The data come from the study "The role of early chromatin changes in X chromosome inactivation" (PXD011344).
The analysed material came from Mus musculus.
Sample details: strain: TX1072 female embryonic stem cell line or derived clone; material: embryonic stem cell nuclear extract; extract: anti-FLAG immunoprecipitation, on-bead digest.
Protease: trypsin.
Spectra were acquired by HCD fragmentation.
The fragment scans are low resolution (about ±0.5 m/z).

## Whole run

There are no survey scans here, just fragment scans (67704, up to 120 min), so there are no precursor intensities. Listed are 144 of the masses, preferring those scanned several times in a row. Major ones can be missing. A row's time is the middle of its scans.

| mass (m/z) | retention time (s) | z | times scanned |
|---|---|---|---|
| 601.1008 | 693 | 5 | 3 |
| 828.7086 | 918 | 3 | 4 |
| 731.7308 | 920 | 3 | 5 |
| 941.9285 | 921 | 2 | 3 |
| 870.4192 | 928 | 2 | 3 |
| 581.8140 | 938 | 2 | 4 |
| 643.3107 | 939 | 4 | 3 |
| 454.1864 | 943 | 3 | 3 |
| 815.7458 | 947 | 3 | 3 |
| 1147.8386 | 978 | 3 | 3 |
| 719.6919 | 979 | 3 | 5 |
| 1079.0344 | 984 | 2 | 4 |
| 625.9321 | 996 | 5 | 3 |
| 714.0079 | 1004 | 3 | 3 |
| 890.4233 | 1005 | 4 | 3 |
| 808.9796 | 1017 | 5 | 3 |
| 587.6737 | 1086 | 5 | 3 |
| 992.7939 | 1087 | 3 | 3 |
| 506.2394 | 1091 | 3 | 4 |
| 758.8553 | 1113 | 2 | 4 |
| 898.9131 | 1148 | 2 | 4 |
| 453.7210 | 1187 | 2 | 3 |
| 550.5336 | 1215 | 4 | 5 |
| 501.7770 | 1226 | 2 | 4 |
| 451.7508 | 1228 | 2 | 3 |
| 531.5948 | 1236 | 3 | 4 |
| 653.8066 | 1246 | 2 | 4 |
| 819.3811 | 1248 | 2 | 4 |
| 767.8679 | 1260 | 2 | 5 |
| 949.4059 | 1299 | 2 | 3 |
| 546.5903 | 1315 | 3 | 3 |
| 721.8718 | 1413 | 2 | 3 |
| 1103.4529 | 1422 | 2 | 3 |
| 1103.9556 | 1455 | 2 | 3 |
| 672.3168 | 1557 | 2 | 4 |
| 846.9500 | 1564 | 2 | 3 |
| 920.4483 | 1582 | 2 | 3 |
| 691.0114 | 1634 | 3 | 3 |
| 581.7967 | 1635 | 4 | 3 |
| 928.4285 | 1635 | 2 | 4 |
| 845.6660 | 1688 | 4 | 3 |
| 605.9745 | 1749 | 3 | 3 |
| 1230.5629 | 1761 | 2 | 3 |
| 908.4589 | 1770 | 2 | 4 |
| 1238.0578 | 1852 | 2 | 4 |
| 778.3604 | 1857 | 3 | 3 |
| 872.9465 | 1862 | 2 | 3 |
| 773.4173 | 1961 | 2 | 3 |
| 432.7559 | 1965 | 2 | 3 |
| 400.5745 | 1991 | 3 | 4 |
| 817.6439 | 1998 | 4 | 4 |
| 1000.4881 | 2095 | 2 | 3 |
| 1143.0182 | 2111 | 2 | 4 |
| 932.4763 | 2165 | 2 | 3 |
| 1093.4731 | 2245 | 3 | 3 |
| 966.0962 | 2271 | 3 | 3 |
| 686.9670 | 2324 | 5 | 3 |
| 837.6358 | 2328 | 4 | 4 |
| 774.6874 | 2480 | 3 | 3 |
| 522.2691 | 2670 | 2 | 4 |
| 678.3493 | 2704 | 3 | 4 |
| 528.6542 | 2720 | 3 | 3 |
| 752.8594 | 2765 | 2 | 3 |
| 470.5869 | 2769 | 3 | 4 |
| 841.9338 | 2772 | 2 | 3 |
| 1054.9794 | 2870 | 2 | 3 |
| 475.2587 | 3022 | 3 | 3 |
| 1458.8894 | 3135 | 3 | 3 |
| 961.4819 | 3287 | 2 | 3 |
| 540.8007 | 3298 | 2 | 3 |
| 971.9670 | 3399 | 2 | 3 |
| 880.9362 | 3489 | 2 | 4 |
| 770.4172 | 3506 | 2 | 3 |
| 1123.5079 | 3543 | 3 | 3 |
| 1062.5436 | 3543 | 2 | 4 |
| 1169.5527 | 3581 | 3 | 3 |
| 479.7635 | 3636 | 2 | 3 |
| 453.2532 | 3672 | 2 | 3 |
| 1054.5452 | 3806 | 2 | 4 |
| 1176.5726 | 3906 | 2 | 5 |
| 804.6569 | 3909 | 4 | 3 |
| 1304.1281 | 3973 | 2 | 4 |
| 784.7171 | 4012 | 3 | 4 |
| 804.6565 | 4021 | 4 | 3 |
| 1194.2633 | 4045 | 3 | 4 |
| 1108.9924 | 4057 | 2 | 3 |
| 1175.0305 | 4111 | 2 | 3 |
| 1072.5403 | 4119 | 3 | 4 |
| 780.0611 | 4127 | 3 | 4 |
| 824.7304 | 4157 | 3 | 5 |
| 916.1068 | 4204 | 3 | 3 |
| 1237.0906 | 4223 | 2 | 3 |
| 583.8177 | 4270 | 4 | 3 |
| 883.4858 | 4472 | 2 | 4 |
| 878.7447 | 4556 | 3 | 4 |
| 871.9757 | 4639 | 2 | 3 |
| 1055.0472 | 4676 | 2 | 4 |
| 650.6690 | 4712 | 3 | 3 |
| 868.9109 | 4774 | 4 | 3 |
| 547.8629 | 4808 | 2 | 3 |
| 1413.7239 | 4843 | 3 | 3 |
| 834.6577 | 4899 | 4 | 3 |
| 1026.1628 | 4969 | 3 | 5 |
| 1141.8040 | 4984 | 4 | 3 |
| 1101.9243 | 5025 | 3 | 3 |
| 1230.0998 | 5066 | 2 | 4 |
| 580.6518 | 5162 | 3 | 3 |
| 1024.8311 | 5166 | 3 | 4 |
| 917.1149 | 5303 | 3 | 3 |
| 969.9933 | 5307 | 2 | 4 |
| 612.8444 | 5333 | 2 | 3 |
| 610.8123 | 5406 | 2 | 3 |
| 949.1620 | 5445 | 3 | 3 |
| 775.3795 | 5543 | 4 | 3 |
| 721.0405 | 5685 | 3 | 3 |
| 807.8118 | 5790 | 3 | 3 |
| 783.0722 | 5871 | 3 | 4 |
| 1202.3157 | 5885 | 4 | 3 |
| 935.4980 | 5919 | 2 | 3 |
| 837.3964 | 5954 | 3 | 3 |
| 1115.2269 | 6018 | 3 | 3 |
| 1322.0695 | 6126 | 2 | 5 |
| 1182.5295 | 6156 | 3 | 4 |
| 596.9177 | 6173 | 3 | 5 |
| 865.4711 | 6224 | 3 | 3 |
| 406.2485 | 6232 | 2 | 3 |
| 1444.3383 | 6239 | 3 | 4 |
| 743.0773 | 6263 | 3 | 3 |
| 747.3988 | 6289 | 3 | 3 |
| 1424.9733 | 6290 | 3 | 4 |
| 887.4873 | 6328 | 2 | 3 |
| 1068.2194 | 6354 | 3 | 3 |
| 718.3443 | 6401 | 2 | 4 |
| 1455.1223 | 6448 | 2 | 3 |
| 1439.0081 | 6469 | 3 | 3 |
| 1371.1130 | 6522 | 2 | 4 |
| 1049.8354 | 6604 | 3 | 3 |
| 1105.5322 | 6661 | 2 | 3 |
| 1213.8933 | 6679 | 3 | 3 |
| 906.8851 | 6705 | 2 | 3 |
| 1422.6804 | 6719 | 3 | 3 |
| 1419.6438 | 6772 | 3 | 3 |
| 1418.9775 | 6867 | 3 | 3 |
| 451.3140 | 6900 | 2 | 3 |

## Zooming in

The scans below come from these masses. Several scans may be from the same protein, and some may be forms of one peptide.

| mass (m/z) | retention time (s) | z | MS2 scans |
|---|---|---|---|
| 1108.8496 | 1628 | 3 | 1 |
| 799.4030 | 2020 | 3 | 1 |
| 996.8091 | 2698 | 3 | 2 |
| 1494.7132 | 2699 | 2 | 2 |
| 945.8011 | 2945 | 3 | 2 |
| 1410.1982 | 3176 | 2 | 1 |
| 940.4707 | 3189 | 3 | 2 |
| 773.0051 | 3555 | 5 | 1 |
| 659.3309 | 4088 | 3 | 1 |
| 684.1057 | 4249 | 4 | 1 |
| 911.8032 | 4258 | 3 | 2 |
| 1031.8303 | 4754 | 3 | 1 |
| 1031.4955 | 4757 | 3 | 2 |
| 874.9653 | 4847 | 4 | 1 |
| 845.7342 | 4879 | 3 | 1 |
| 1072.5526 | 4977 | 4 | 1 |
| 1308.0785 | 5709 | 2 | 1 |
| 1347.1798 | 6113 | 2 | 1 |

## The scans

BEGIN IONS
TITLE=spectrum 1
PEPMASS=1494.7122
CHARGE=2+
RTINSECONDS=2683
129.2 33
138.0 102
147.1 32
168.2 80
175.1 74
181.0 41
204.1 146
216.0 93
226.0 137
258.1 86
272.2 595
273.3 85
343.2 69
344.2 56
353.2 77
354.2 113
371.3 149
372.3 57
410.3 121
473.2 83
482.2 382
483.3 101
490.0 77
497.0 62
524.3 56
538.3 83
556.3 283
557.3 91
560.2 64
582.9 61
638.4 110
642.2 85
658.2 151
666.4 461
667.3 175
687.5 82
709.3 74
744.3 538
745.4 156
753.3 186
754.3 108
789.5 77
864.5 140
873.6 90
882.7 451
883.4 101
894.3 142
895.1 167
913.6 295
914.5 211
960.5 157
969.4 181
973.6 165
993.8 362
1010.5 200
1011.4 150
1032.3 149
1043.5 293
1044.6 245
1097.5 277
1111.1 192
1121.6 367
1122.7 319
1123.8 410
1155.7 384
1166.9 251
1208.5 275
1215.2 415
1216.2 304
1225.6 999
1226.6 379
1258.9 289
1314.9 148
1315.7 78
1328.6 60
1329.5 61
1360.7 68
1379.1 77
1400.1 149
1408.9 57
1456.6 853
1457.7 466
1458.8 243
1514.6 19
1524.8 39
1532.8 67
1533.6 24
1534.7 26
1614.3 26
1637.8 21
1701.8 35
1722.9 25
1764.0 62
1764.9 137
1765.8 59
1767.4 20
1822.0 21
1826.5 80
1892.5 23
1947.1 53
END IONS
Assignments: y1 +R 175.1, y2 +P 272.2, y3 +V 371.3, y5 +GQ 556.3, y6 +M 687.5, y9 +SEG 960.5, y14 1456.6, y17 +PPL 1764.0, y17(2+) 882.7, y19(2+) +QQ 1010.5, y22(2+) +SPQ 1166.9, y23(2+) +P 1215.2, y24(2+) +S 1258.9, b2 +SQ 216.0, b4 +QE 473.2, b5 +S 560.2, b9 969.4, b10 +Q 1097.5, b11 +Q 1225.6, b14 +PPL 1532.8, y3-H2O 353.2, y3-NH3 354.2, y4-NH3 482.2, y5-H2O 538.3, b11-NH3 1208.5, b14-H2O 1514.6, b7 or y7 744.3, y17-H2O(2+) or y8 873.6, y4-NH3 isotope 483.3, y5 isotope 557.3, b11 isotope 1226.6, y14 isotope 1457.7, b14 isotope 1533.6
Peptide matches:
1. SQQESPSPQQQPPLPPSSQSEGMGQVPR | confident

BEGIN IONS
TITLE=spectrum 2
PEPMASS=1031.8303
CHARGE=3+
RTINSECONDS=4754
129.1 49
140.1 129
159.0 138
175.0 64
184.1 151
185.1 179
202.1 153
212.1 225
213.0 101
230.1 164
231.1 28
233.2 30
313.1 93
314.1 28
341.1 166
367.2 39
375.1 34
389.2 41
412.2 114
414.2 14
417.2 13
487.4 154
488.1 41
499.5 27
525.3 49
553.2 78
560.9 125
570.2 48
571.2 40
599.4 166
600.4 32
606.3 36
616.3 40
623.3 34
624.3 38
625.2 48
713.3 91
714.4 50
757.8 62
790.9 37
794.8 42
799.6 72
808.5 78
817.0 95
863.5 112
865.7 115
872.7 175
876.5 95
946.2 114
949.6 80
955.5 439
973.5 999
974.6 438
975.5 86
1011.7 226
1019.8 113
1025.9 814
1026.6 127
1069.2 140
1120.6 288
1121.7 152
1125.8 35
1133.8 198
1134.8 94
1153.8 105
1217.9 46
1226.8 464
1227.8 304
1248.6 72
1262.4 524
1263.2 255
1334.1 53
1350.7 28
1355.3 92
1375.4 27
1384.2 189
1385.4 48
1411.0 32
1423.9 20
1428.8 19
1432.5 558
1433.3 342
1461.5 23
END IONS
Assignments: y1 +R 175.0, y3 +TI 389.2, y5 +PL 599.4, y6 +N 713.3, y7 +Y 876.5, y8 +P 973.5, y8(2+) 487.4, y9 +F 1120.6, y9(2+) 560.9, y11 +TQ(deam) 1350.7, y21(2+) 1226.8, y22(2+) +A 1262.4, y24(2+) +GW 1384.2, y25(2+) +P 1432.5, b2 +QT 230.1, b5 +PGW 570.2, b16(2+) 872.7, y25-H2O(2+) 1423.9, b2-H2O 212.1, b4-NH3 367.2, b5-NH3 553.2, b6-H2O 623.3, b6-NH3 624.3, b16-H2O(2+) 863.5, a2 202.1, y25(3+) or y8-H2O 955.5, p-H2O(3+) 1025.9, W immonium 159.0, y5 isotope 600.4, y6 isotope 714.4, y8 isotope 974.6, y9 isotope 1121.7
Peptide matches:
1. QTPGWAWEDRPSSTGSTQ(deam)FPYNPLTIR | possible
2. QTPGWAWEDRPSSTGSTQFPYNPLTIR picked at isotope +1 | unlikely
The 1 Da shift has two readings: isotope or deamidation.

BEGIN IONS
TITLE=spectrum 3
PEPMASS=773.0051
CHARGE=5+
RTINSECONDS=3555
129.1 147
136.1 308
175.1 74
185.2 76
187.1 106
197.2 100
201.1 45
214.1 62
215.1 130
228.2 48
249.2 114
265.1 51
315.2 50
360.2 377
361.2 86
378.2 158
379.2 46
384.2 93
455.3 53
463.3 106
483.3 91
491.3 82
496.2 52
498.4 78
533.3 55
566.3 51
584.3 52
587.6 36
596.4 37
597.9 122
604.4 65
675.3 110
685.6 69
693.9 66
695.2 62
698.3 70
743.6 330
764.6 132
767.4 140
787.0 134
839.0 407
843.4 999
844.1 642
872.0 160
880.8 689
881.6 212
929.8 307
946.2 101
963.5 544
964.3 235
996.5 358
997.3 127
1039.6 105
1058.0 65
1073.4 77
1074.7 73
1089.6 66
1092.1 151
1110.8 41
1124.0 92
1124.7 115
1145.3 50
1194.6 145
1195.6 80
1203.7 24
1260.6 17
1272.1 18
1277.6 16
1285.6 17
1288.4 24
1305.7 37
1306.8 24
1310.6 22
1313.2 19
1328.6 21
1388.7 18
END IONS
Assignments: y1 +R 175.1, y5 533.3, y6 +A 604.4, y7 +A 675.3, y10 +HLA 996.5, y12 +PT 1194.6, y12(2+) 597.9, y14 +GH 1388.7, y15(2+) +P 743.6, y17(2+) +LS 843.4, y26(3+) 880.8, y27(3+) +F 929.8, y28(3+) +T 963.5, y33(3+) 1124.0, b2 +IT 215.1, b3 +Y 378.2, b4 +I 491.3, b10 1074.7, b2-H2O 197.2, b3-H2O 360.2, b11-H2O 1203.7, a2 187.1, a4 463.3, Y immonium 136.1, b3-H2O isotope 361.2, b3 isotope 379.2, y10 isotope 997.3, y12 isotope 1195.6
Peptide matches:
1. ITYIPGTQVTFPPRPYNAASLSPGHPTHLAAAASAER picked at isotope +1 | confident

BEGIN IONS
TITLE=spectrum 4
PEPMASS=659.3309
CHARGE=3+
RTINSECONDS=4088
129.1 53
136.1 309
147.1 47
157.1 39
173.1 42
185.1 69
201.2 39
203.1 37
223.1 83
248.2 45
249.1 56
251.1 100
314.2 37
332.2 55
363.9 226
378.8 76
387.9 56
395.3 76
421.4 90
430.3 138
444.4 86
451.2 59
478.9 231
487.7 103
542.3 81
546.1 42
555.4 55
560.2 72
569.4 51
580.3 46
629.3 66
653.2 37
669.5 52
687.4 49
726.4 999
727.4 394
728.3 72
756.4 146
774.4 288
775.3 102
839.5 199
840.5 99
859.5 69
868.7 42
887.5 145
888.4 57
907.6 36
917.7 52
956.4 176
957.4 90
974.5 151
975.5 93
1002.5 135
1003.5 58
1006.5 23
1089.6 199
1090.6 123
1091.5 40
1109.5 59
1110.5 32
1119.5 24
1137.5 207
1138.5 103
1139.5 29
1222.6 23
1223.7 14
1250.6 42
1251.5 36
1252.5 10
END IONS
Assignments: y1 +K 147.1, y2 +T 248.2, y3 +F 395.3, y4 +F 542.3, y5 +S 629.3, y6 +P 726.4, y6(2+) 363.9, y7 +L 839.5, y8 +Y 1002.5, y9 +S 1089.6, b2 +SD 203.1, b7 687.4, b8 +S 774.4, b9(2+) +I 444.4, b10 +S 974.5, b10(2+) 487.7, b11 +Y 1137.5, b11(2+) 569.4, b12 +L 1250.6, y1-H2O 129.1, b2-H2O 185.1, b8-H2O 756.4, b10-H2O 956.4, b10-H2O(2+) 478.9, b11-H2O 1119.5, b11-H2O(2+) 560.2, b9 or y16(2+) 887.5, Y immonium 136.1, y6 isotope 727.4, b8 isotope 775.3, y7 isotope 840.5, b10-H2O isotope 957.4, b10 isotope 975.5, y8 isotope 1003.5, y9 isotope 1090.6, b11 isotope 1138.5, b12 isotope 1251.5
Peptide matches:
1. SDSRSPGSISYLPSFFTK | confident

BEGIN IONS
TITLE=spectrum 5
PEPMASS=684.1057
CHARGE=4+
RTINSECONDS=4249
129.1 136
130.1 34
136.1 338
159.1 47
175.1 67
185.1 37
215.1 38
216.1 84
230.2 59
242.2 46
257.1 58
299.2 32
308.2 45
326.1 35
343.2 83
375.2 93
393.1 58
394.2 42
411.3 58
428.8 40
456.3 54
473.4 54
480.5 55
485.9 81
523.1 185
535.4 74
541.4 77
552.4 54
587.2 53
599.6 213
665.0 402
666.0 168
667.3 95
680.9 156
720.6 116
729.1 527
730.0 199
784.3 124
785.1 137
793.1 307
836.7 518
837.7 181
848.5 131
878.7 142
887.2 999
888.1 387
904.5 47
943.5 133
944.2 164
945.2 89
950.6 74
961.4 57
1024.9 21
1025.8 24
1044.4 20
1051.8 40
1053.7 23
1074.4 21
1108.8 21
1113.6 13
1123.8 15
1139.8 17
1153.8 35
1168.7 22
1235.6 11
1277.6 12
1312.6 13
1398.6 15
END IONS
Assignments: y1 +R 175.1, y3 +VT 375.2, y5 +PD 587.2, y7(2+) +LR 428.8, y8(2+) +N 485.9, y9(2+) +V 535.4, y10(2+) +Q 599.6, y11(2+) +M 665.0, y12(2+) +Q 729.1, y13(2+) +Q 793.1, y14(2+) +S 836.7, y15(2+) +T 887.2, y17(2+) +YI 1024.9, b2 +QT 230.2, b3 +I 343.2, b4 +L 456.3, b7 +NDY 848.5, b8 +I 961.4, b11 +TSQ 1277.6, b3-NH3 326.1, b6-H2O 667.3, y13-H2O(2+) or y13-NH3(2+) 784.3, y16(2+) or b8-H2O 943.5, Y immonium 136.1
Peptide matches:
1. QTILNDYITSQQMQVNLRPDVTR | confident

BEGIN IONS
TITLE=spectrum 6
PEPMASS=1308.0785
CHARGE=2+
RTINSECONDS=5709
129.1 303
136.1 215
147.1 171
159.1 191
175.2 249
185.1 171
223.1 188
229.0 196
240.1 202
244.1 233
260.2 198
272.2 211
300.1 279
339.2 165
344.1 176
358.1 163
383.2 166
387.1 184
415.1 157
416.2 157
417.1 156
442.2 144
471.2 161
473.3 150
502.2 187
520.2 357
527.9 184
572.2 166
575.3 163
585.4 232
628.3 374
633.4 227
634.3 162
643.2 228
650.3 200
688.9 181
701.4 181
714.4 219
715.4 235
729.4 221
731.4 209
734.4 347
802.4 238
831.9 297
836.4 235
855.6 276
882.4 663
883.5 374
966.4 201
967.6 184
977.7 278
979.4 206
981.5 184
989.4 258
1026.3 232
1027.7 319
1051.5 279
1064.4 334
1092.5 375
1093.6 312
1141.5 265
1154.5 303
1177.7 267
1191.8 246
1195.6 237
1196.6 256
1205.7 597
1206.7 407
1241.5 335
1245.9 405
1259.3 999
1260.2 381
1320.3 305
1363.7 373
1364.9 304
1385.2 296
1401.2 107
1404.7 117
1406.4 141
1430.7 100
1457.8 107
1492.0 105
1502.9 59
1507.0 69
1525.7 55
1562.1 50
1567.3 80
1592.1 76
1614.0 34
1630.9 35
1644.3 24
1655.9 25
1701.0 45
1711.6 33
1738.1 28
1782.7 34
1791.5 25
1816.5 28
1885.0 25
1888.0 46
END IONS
Assignments: b2 +IW 300.1, b4 +ER 585.4, b5 +E 714.4, b7 +PA 882.4, b8 +P 979.4, b9 +L 1092.5, b10 +L 1205.7, b12 +SA 1363.7, b16 1885.0, b21(2+) 1241.5, y5-H3PO4 520.2, y7-H3PO4 734.4, y9-H3PO4 1026.3, y10-H3PO4 1154.5, a2 272.2, a10 1177.7, p-H3PO4(2+) 1259.3, Y immonium 136.1, W immonium 159.1, b7 isotope 883.5, b9 isotope 1093.6, b10 isotope 1206.7, b12 isotope 1364.9
Peptide matches:
1. IWEREPAPLLSAQYETLSDS(ph)DD | possible
2. IWEREPAPLLSAQYETLS(ph)DSDD | possible
These differ only in where the modification sits.

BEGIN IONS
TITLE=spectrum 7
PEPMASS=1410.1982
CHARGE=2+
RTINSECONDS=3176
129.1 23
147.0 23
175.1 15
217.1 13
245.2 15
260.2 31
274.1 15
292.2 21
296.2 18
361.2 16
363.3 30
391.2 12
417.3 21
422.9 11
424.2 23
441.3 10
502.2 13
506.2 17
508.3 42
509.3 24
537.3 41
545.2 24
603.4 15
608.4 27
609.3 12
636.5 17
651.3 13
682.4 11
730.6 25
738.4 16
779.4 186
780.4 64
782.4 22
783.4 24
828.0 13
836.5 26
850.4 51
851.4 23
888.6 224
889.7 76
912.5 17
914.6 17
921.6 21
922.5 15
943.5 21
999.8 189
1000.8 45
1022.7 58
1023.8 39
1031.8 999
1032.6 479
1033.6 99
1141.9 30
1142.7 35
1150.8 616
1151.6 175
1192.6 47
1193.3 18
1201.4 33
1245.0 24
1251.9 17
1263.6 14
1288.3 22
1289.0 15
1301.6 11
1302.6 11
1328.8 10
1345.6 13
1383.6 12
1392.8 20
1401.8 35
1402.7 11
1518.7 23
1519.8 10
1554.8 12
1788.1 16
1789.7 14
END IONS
Assignments: y3 +QNR 417.3, y4 +Q 545.2, y5 +H 682.4, y6 +P 779.4, y7 +A 850.4, y8 +A 921.6, y14 1518.7, y23(2+) 1201.4, y24(2+) +S 1245.0, y25(2+) +S 1288.3, b9 943.5, y9-H2O 1031.8, y22(2+) or y10 1150.8, y6 isotope 780.4, y7 isotope 851.4, y8 isotope 922.5, y9-H2O isotope 1032.6, y14 isotope 1519.8
Peptide matches:
1. MLSSTPPTQIACAPSAITQAAPHQQNR | confident

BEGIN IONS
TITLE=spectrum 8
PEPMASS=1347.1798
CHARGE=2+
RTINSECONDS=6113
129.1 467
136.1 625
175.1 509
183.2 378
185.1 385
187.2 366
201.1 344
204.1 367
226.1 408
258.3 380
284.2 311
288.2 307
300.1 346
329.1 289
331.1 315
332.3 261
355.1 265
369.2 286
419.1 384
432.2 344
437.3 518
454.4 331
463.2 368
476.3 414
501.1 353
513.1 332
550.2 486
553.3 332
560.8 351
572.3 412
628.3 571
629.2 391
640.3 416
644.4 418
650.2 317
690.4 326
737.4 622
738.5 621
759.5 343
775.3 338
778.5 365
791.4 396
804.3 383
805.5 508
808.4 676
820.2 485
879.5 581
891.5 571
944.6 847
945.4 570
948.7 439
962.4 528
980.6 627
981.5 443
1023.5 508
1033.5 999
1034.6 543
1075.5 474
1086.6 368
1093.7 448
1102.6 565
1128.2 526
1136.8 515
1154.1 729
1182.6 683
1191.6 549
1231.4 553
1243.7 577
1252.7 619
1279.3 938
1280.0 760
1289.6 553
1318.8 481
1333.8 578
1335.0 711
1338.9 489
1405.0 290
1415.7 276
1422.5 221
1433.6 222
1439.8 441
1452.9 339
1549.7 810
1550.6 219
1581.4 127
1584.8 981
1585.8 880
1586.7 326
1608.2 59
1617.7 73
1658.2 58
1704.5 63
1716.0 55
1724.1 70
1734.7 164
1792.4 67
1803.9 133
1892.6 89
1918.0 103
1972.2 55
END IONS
Assignments: y4 463.2, y7 +MDV 808.4, y9 +PQ 1033.5, y11 +SA 1191.6, y13 +AA 1333.8, b9 891.5, b10 +A 962.4, b11 +L 1075.5, b13 +VD 1289.6, y1-H2O 129.1, b4-H2O 432.2, y9 isotope 1034.6
Peptide matches:
1. YNTAADALAALVDAAASAPQMDVSKTK | probable

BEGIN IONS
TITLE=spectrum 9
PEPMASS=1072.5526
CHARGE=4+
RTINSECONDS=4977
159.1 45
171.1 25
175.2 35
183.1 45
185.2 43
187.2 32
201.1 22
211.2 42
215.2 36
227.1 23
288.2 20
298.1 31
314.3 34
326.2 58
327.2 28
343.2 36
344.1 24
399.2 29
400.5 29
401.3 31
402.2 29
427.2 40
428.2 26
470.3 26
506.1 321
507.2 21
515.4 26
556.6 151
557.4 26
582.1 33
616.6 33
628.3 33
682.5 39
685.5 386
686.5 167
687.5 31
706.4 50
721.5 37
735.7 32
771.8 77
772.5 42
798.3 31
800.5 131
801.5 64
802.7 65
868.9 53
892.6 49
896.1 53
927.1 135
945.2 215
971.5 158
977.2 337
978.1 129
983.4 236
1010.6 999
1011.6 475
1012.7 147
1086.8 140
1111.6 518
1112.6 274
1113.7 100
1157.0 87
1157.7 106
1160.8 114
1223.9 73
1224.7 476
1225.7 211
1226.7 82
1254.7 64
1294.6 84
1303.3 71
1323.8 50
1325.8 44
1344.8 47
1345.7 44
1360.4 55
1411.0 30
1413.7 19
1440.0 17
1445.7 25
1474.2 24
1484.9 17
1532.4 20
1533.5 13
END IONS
Assignments: y1 +R 175.2, y2 +L 288.2, y6 685.5, y6(2+) 343.2, y7 +D 800.5, y9 +PL 1010.6, y9(2+) 506.1, y10 +T 1111.6, y10(2+) 556.6, y11 +I 1224.7, y12 +V 1323.8, y13 +S 1411.0, b2 +SP 185.2, b12(2+) 682.5, b16(2+) 945.2, b19(2+) +PSV 1086.8, b23(2+) 1303.3, b24(2+) +N 1360.4, b28(2+) 1532.4, y3-NH3 399.2, y4-NH3 470.3, b16-H3PO4(2+) 896.1, b26-H3PO4(3+) 927.1, b23-H2O(2+) or b23-NH3(2+) 1294.6, y6 isotope 686.5, y7 isotope 801.5, y9 isotope 1011.6, y10 isotope 1112.6, y11 isotope 1225.7
Peptide matches:
1. SPS(ph)PSVRTQETILQQRPSVFQGTNGTSVITPLDPTAQLR | possible
2. SPSPS(ph)VRTQETILQQRPSVFQGTNGTSVITPLDPTAQLR | unlikely
These differ only in where the modification sits.

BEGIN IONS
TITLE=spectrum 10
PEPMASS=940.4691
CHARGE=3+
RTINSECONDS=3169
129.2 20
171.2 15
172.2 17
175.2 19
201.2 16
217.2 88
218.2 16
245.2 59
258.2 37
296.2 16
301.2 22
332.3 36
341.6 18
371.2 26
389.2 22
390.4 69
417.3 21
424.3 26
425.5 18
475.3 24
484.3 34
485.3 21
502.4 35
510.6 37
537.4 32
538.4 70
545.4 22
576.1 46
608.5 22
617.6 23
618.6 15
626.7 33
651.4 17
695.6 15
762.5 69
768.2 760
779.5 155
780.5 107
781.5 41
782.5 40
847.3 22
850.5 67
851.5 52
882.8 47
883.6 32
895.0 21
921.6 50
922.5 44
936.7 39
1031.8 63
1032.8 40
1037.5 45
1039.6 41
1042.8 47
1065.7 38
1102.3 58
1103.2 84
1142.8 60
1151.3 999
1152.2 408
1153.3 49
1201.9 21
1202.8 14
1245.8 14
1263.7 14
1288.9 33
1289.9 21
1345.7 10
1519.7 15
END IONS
Same neutral mass as scan 7, in a different charge state and at about the same time. The peaks in common include that scan's y3, y4, y6, y7 and y8.
Assignments: y1 +R 175.2, y3 +QN 417.3, y4 +Q 545.4, y6 +PH 779.5, y6(2+) 390.4, y7 +A 850.5, y8 +A 921.6, y11 +ITQ 1263.7, y16(2+) 847.3, y17(2+) +A 882.8, y21(2+) 1102.3, b2 +ML 245.2, b3 +S 332.3, y6-NH3 762.5, b5-H2O 502.4, b10-NH3 1039.6, a2 217.2
Peptide matches:
1. MLSSTPPTQIACAPSAITQAAPHQQNR | confident

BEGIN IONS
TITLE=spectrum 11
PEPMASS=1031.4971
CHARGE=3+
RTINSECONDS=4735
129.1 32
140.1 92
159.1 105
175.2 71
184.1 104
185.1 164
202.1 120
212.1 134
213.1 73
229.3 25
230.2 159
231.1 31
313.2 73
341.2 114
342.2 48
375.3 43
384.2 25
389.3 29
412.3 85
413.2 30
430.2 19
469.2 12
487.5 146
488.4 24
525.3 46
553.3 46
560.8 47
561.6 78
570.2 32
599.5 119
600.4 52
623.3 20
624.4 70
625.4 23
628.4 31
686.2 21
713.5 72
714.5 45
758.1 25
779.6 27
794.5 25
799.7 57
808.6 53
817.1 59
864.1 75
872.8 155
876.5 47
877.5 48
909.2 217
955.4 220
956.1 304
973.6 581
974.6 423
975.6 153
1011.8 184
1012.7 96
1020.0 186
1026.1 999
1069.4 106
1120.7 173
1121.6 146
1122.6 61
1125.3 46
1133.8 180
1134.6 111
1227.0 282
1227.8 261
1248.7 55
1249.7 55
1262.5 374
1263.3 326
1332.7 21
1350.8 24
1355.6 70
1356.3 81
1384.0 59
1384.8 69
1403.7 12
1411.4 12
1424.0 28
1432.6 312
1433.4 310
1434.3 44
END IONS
Assignments: y1 +R 175.2, y3 +TI 389.3, y5 +PL 599.5, y6 +N 713.5, y7 +Y 876.5, y8 +P 973.6, y8(2+) 487.5, y9 +F 1120.7, y10 +Q 1248.7, y18(2+) 1011.8, y19(2+) +D 1069.4, y20(2+) +E 1133.8, y21(2+) +W 1227.0, y22(2+) +A 1262.5, y24(2+) +GW 1384.0, y25(2+) +P 1432.6, y25(3+) 955.4, b2 +QT 230.2, b4 +PG 384.2, b5 +W 570.2, b16(2+) 872.8, b2-H2O 212.1, b5-NH3 553.3, b6-NH3 624.4, a2 202.1, W immonium 159.1, y5 isotope 600.4, b6-NH3 isotope 625.4, y8 isotope 974.6, y9 isotope 1121.6
Peptide matches:
1. QTPGWAWEDRPSSTGSTQFPYNPLTIR | confident

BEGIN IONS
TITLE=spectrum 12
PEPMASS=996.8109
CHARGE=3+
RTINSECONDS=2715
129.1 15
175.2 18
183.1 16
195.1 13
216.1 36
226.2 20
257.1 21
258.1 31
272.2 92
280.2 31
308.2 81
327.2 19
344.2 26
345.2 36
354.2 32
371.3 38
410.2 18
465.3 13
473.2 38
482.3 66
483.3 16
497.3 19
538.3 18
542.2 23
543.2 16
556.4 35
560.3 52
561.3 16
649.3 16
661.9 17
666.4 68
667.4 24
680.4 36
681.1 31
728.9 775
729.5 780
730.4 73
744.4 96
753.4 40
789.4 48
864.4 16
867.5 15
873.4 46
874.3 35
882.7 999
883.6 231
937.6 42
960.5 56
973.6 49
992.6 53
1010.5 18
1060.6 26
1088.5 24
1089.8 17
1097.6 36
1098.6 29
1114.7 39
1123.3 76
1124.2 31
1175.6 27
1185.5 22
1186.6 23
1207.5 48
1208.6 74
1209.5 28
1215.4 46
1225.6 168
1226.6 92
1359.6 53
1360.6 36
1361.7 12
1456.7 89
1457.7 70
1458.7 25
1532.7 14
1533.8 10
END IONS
Same neutral mass as scan 1, in a different charge state. The peaks in common include that scan's b14, y2, y3, y5, y9, y14, y17(2+) and y23(2+).
Assignments: y2 +PR 272.2, y3 +V 371.3, y5 +GQ 556.4, y7 +GM 744.4, y8 +E 873.4, y9 +S 960.5, y10 +Q 1088.5, y11 +S 1175.6, y13 +PS 1359.6, y13(2+) 680.4, y14 +P 1456.7, y14(2+) 728.9, y17(2+) +PPL 882.7, y23(2+) 1215.4, b2 +SQ 216.1, b3 +Q 344.2, b4 +E 473.2, b5 +S 560.3, b10 1097.6, b11 +Q 1225.6, b14 +PPL 1532.7, y3-NH3 354.2, y4-NH3 482.3, y18-H2O(2+) 937.6, b5-H2O 542.2, b11-H2O 1207.5, y4-NH3 isotope 483.3, b5 isotope 561.3, b10 isotope 1098.6, b11 isotope 1226.6, y13 isotope 1360.6, y14 isotope 1457.7, b14 isotope 1533.8
Peptide matches:
1. SQQESPSPQQQPPLPPSSQSEGMGQVPR | confident

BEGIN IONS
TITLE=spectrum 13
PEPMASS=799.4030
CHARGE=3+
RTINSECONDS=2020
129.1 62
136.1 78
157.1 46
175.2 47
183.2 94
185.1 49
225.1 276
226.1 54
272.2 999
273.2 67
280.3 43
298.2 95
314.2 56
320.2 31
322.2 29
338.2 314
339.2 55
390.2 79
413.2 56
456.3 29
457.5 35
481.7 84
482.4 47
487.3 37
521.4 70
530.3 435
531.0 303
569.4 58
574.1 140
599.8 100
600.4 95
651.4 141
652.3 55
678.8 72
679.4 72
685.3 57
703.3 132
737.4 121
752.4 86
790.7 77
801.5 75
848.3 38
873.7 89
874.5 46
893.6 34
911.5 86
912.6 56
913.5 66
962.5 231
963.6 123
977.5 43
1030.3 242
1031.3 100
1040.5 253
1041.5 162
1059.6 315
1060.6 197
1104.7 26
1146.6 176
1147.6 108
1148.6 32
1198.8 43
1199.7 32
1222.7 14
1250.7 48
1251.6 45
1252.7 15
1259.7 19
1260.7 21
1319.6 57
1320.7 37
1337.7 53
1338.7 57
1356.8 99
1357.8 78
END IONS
Assignments: y3 +HEK 413.2, y7 737.4, y9 +PQ 962.5, y9(2+) 481.7, y10 +P 1059.6, y10(2+) 530.3, y11 +S 1146.6, y11(2+) 574.1, y12 +I 1259.7, y13 +P 1356.8, y16(2+) +PYE 873.7, y19(2+) +PSE 1030.3, b2 +SH 225.1, b3 +I 338.2, b6 +PSE 651.4, b8 +PY 911.5, b8(2+) 456.3, b9 +E 1040.5, b10(2+) +P 569.4, b11 +I 1250.7, b12 +S 1337.7, y1-H2O 129.1, y13-H2O 1338.7, b3-H2O 320.2, b12-H2O 1319.6, Y immonium 136.1, b6 isotope 652.3, b8 isotope 912.6, y9 isotope 963.6, b9 isotope 1041.5, y10 isotope 1060.6, y11 isotope 1147.6, b11 isotope 1251.6, b12-H2O isotope 1320.7, y13 isotope 1357.8
Peptide matches:
1. SHIPSEPYEPISPPQGPAVHEK | confident

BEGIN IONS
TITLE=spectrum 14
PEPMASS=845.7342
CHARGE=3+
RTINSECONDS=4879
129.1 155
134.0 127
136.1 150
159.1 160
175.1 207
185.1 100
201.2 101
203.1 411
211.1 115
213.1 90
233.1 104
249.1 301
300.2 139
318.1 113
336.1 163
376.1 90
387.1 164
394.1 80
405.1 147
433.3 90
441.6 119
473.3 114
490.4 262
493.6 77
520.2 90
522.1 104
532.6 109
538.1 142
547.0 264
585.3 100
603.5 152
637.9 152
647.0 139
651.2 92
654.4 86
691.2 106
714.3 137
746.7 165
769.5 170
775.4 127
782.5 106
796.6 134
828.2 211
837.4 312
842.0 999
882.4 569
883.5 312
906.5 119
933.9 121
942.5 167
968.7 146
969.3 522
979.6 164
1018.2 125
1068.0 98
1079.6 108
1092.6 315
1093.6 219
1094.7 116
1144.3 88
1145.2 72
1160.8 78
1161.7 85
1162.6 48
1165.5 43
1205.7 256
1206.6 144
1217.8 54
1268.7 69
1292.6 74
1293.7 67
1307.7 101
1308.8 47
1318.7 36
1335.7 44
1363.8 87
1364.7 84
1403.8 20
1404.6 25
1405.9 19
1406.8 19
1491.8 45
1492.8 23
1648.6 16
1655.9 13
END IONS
Assignments: y1 +D 134.0, y2 +D 249.1, y3 +S 336.1, y5 +SD 538.1, y6 +L 651.2, b2 +IW 300.2, b4 +ER 585.3, b5 +E 714.3, b7 +PA 882.4, b8 +P 979.6, b8(2+) 490.4, b9 +L 1092.6, b9(2+) 547.0, b10 +L 1205.7, b10(2+) 603.5, b11 +S 1292.6, b11(2+) 647.0, b12 +A 1363.8, b13 +Q 1491.8, b13(2+) 746.7, b14(2+) +Y 828.2, b20(2+) 1144.3, y3-H2O 318.1, y5-H2O 520.2, b11-H2O(2+) 637.9, b16-H2O(2+) 933.9, a12 1335.7, Y immonium 136.1, W immonium 159.1, b7 isotope 883.5, b9 isotope 1093.6, b10 isotope 1206.6, b11 isotope 1293.7, b12 isotope 1364.7, b13 isotope 1492.8
Peptide matches:
1. IWEREPAPLLSAQYETLSDSDD | confident

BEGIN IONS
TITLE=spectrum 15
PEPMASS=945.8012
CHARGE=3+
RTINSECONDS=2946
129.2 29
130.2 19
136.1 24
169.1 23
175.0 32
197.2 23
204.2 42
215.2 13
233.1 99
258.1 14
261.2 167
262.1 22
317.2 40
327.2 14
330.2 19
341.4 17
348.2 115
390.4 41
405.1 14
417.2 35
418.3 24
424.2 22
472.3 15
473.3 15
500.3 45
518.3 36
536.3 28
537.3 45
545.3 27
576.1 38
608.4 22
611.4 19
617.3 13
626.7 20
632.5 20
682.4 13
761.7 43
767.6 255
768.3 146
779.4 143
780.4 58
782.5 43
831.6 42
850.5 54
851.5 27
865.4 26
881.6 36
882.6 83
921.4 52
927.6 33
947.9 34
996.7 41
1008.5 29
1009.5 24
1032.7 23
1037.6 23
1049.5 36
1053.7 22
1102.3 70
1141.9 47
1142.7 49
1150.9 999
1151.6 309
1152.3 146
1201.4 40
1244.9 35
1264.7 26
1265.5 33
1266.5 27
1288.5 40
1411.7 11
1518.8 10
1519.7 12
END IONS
Relative to scan 10, this peptide measures about 16.00 Da heavier. Recurring here: that scan's y4, y6, y6(2+), y7, y8, y17(2+) and y21(2+). Moved by the same mass: scan 10's b2 to 261.2, b3 to 348.2.
Assignments: y4 545.3, y5 +H 682.4, y6 +P 779.4, y6(2+) 390.4, y7 +A 850.5, y8 +A 921.4, y9 +Q 1049.5, y11(2+) +IT 632.5, y14 +PSA 1518.8, y17(2+) +ACA 882.6, y20(2+) +TQI 1053.7, y21(2+) +P 1102.3, y22(2+) +P 1150.9, y22(3+) 767.6, y24(2+) +ST 1244.9, y25(2+) +S 1288.5, b2 +M(ox)L 261.2, b3 +S 348.2, b5 +ST 536.3, b8 +PPT 831.6, b5-H2O 518.3, a2 233.1, y6 isotope 780.4, y7 isotope 851.5
Peptide matches:
1. M(ox)LSSTPPTQIACAPSAITQAAPHQQNR | confident

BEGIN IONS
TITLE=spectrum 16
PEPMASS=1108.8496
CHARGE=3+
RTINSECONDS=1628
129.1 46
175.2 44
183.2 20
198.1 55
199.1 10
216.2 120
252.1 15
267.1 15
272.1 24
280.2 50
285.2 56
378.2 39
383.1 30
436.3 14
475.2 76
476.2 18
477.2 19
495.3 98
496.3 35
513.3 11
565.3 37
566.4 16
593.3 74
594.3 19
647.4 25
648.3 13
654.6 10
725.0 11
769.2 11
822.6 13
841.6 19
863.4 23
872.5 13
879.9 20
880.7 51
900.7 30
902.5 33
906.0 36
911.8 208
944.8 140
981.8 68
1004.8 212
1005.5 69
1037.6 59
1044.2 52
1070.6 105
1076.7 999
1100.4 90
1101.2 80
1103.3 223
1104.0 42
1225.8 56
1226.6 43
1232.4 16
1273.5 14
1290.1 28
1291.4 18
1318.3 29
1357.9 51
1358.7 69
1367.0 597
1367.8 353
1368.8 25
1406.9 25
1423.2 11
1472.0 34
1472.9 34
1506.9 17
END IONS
Assignments: y1 +R 175.2, y3 +YH 475.2, y5 +GD 647.4, y7 +SE 863.4, y16(2+) 900.7, y19(2+) +GTE 1044.2, y20(2+) +L 1100.4, y22(2+) +SY 1225.8, y24(2+) +GQ 1318.3, y25(2+) +P 1367.0, y25(3+) 911.8, y27(2+) +PI 1472.0, y27(3+) 981.8, b2 +SK 216.2, b3 +S(ph) 383.1, b5 +PI 593.3, y28-H3PO4(3+) 1004.8, b2-H2O 198.1, b3-H3PO4 285.2, b5-H3PO4 495.3, a5 565.3, y3 isotope 476.2, b5-H3PO4 isotope 496.3, b5 isotope 594.3, y5 isotope 648.3
Peptide matches:
1. SKS(ph)PIPGQSYLGTERPSSVSSVHSEGDYHR | probable

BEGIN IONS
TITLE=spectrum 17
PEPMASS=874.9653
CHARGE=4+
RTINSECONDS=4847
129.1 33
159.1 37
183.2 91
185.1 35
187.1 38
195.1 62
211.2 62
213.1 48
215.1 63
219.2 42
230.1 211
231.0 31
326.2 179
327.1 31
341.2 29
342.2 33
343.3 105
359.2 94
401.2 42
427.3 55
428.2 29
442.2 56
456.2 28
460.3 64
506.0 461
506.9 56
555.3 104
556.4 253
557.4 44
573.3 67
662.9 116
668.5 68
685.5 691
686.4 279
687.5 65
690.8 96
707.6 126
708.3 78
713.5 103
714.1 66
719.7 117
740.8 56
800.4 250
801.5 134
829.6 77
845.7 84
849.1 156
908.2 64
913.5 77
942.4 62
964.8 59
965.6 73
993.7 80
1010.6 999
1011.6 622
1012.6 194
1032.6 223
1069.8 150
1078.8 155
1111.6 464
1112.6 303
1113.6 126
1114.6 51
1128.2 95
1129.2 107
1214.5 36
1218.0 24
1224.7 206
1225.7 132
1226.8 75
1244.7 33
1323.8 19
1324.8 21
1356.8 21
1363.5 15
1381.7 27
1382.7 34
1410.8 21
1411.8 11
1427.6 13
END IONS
Assignments: y6 685.5, y6(2+) 343.3, y7 +D 800.4, y8 +L 913.5, y9 +P 1010.6, y9(2+) 506.0, y10 +T 1111.6, y10(2+) 556.4, y11 +I 1224.7, y12 +V 1323.8, y12(2+) 662.9, y13 +S 1410.8, b2 +TQ 230.1, b3 +E 359.2, b4 +T 460.3, b5 +I 573.3, b8 +LQQ 942.4, b12 1381.7, b16(2+) 908.2, b2-NH3 213.1, b3-H2O 341.2, b3-NH3 342.2, b4-H2O 442.2, b5-H2O 555.3, b20-H2O(2+) 1078.8, b21-H2O(2+) 1128.2, y7 isotope 801.5, y9 isotope 1011.6, y10 isotope 1112.6, y11 isotope 1225.7, y13 isotope 1411.8
Peptide matches:
1. TQETILQQRPSVFQGTNGTSVITPLDPTAQLR | confident

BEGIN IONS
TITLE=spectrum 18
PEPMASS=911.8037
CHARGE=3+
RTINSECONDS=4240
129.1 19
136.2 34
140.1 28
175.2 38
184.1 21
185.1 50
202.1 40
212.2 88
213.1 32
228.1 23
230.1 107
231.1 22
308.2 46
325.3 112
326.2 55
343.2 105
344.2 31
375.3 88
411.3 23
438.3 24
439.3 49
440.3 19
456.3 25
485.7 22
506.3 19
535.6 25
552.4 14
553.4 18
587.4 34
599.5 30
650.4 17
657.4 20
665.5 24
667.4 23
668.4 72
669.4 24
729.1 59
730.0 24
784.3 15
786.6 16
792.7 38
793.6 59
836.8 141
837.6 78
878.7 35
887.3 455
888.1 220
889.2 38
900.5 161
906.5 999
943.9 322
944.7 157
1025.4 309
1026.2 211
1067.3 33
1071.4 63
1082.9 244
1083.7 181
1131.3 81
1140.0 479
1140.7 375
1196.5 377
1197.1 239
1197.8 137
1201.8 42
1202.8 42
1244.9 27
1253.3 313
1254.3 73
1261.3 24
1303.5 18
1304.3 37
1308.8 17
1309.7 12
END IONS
The same neutral mass as scan 5, at another charge and at about the same time. The peaks in common include that scan's y3, y5, y9(2+), y10(2+), y12(2+), y14(2+), y15(2+) and y17(2+).
Assignments: y1 +R 175.2, y3 +VT 375.3, y5 +PD 587.4, y9(2+) 535.6, y10 +Q 1197.8, y10(2+) 599.5, y12(2+) +QM 729.1, y14(2+) +SQ 836.8, y15(2+) +T 887.3, y16(2+) +I 943.9, y17(2+) +Y 1025.4, y18(2+) +D 1082.9, y19(2+) +N 1140.0, y20(2+) +L 1196.5, b2 +QT 230.1, b3 +I 343.2, b4 +L 456.3, b2-H2O 212.2, b3-H2O 325.3, b4-H2O 438.3, b4-NH3 439.3, b6-H2O 667.4, b6-NH3 668.4, a2 202.1, Y immonium 136.2, b4-NH3 isotope 440.3, b6-NH3 isotope 669.4
Peptide matches:
1. QTILNDYITSQQMQVNLRPDVTR | confident

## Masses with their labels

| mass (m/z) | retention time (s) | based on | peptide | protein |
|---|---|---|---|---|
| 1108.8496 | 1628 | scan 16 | SKS(ph)PIPGQSYLGTERPSSVSSVHSEGDYHR | Ncor1 |
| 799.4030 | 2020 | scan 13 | SHIPSEPYEPISPPQGPAVHEK | Ncor1 |
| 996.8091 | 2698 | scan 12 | SQQESPSPQQQPPLPPSSQSEGMGQVPR | Ncor1 |
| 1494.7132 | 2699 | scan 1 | SQQESPSPQQQPPLPPSSQSEGMGQVPR | Ncor1 |
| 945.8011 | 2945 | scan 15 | M(ox)LSSTPPTQIACAPSAITQAAPHQQNR | Ncor1 |
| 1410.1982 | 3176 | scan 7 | MLSSTPPTQIACAPSAITQAAPHQQNR | Ncor1 |
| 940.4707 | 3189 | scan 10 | MLSSTPPTQIACAPSAITQAAPHQQNR | Ncor1 |
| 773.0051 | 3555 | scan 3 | ITYIPGTQVTFPPRPYNAASLSPGHPTHLAAAASAER picked at isotope +1 | Ncor1 |
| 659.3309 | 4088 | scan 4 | SDSRSPGSISYLPSFFTK | Ncor1 |
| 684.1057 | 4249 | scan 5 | QTILNDYITSQQMQVNLRPDVTR | Ncor1 |
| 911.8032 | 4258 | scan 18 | QTILNDYITSQQMQVNLRPDVTR | Ncor1 |
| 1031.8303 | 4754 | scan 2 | QTPGWAWEDRPSSTGSTQ(deam)FPYNPLTIR (uncertain) | Ncor1 |
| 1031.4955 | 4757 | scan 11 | QTPGWAWEDRPSSTGSTQFPYNPLTIR | Ncor1 |
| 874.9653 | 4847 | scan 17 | TQETILQQRPSVFQGTNGTSVITPLDPTAQLR | Ncor1 |
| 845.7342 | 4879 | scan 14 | IWEREPAPLLSAQYETLSDSDD | Ncor1 |
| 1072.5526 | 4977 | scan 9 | SPS(ph)PSVRTQETILQQRPSVFQGTNGTSVITPLDPTAQLR (uncertain) | Ncor1, if the peptide is right |
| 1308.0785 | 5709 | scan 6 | IWEREPAPLLSAQYETLSDS(ph)DD (site uncertain) | Ncor1 |
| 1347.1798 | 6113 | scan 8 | YNTAADALAALVDAAASAPQMDVSKTK | Ncor1 |

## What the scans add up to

- Scans 1, 2, 3, 4, 5, 6, 7, 8, 10, 11, 12, 13, 14, 15, 16, 17 and 18: 11 peptides of Nuclear receptor corepressor 1 (Ncor1, Q60974). These scans cover residues 1617-1639, 1684-1720, 1779-1810, 1830-1856, 2035-2062, 2154-2175, 2194-2211 and 2348-2453 of its 2453 residues. Scan 9 may belong here too.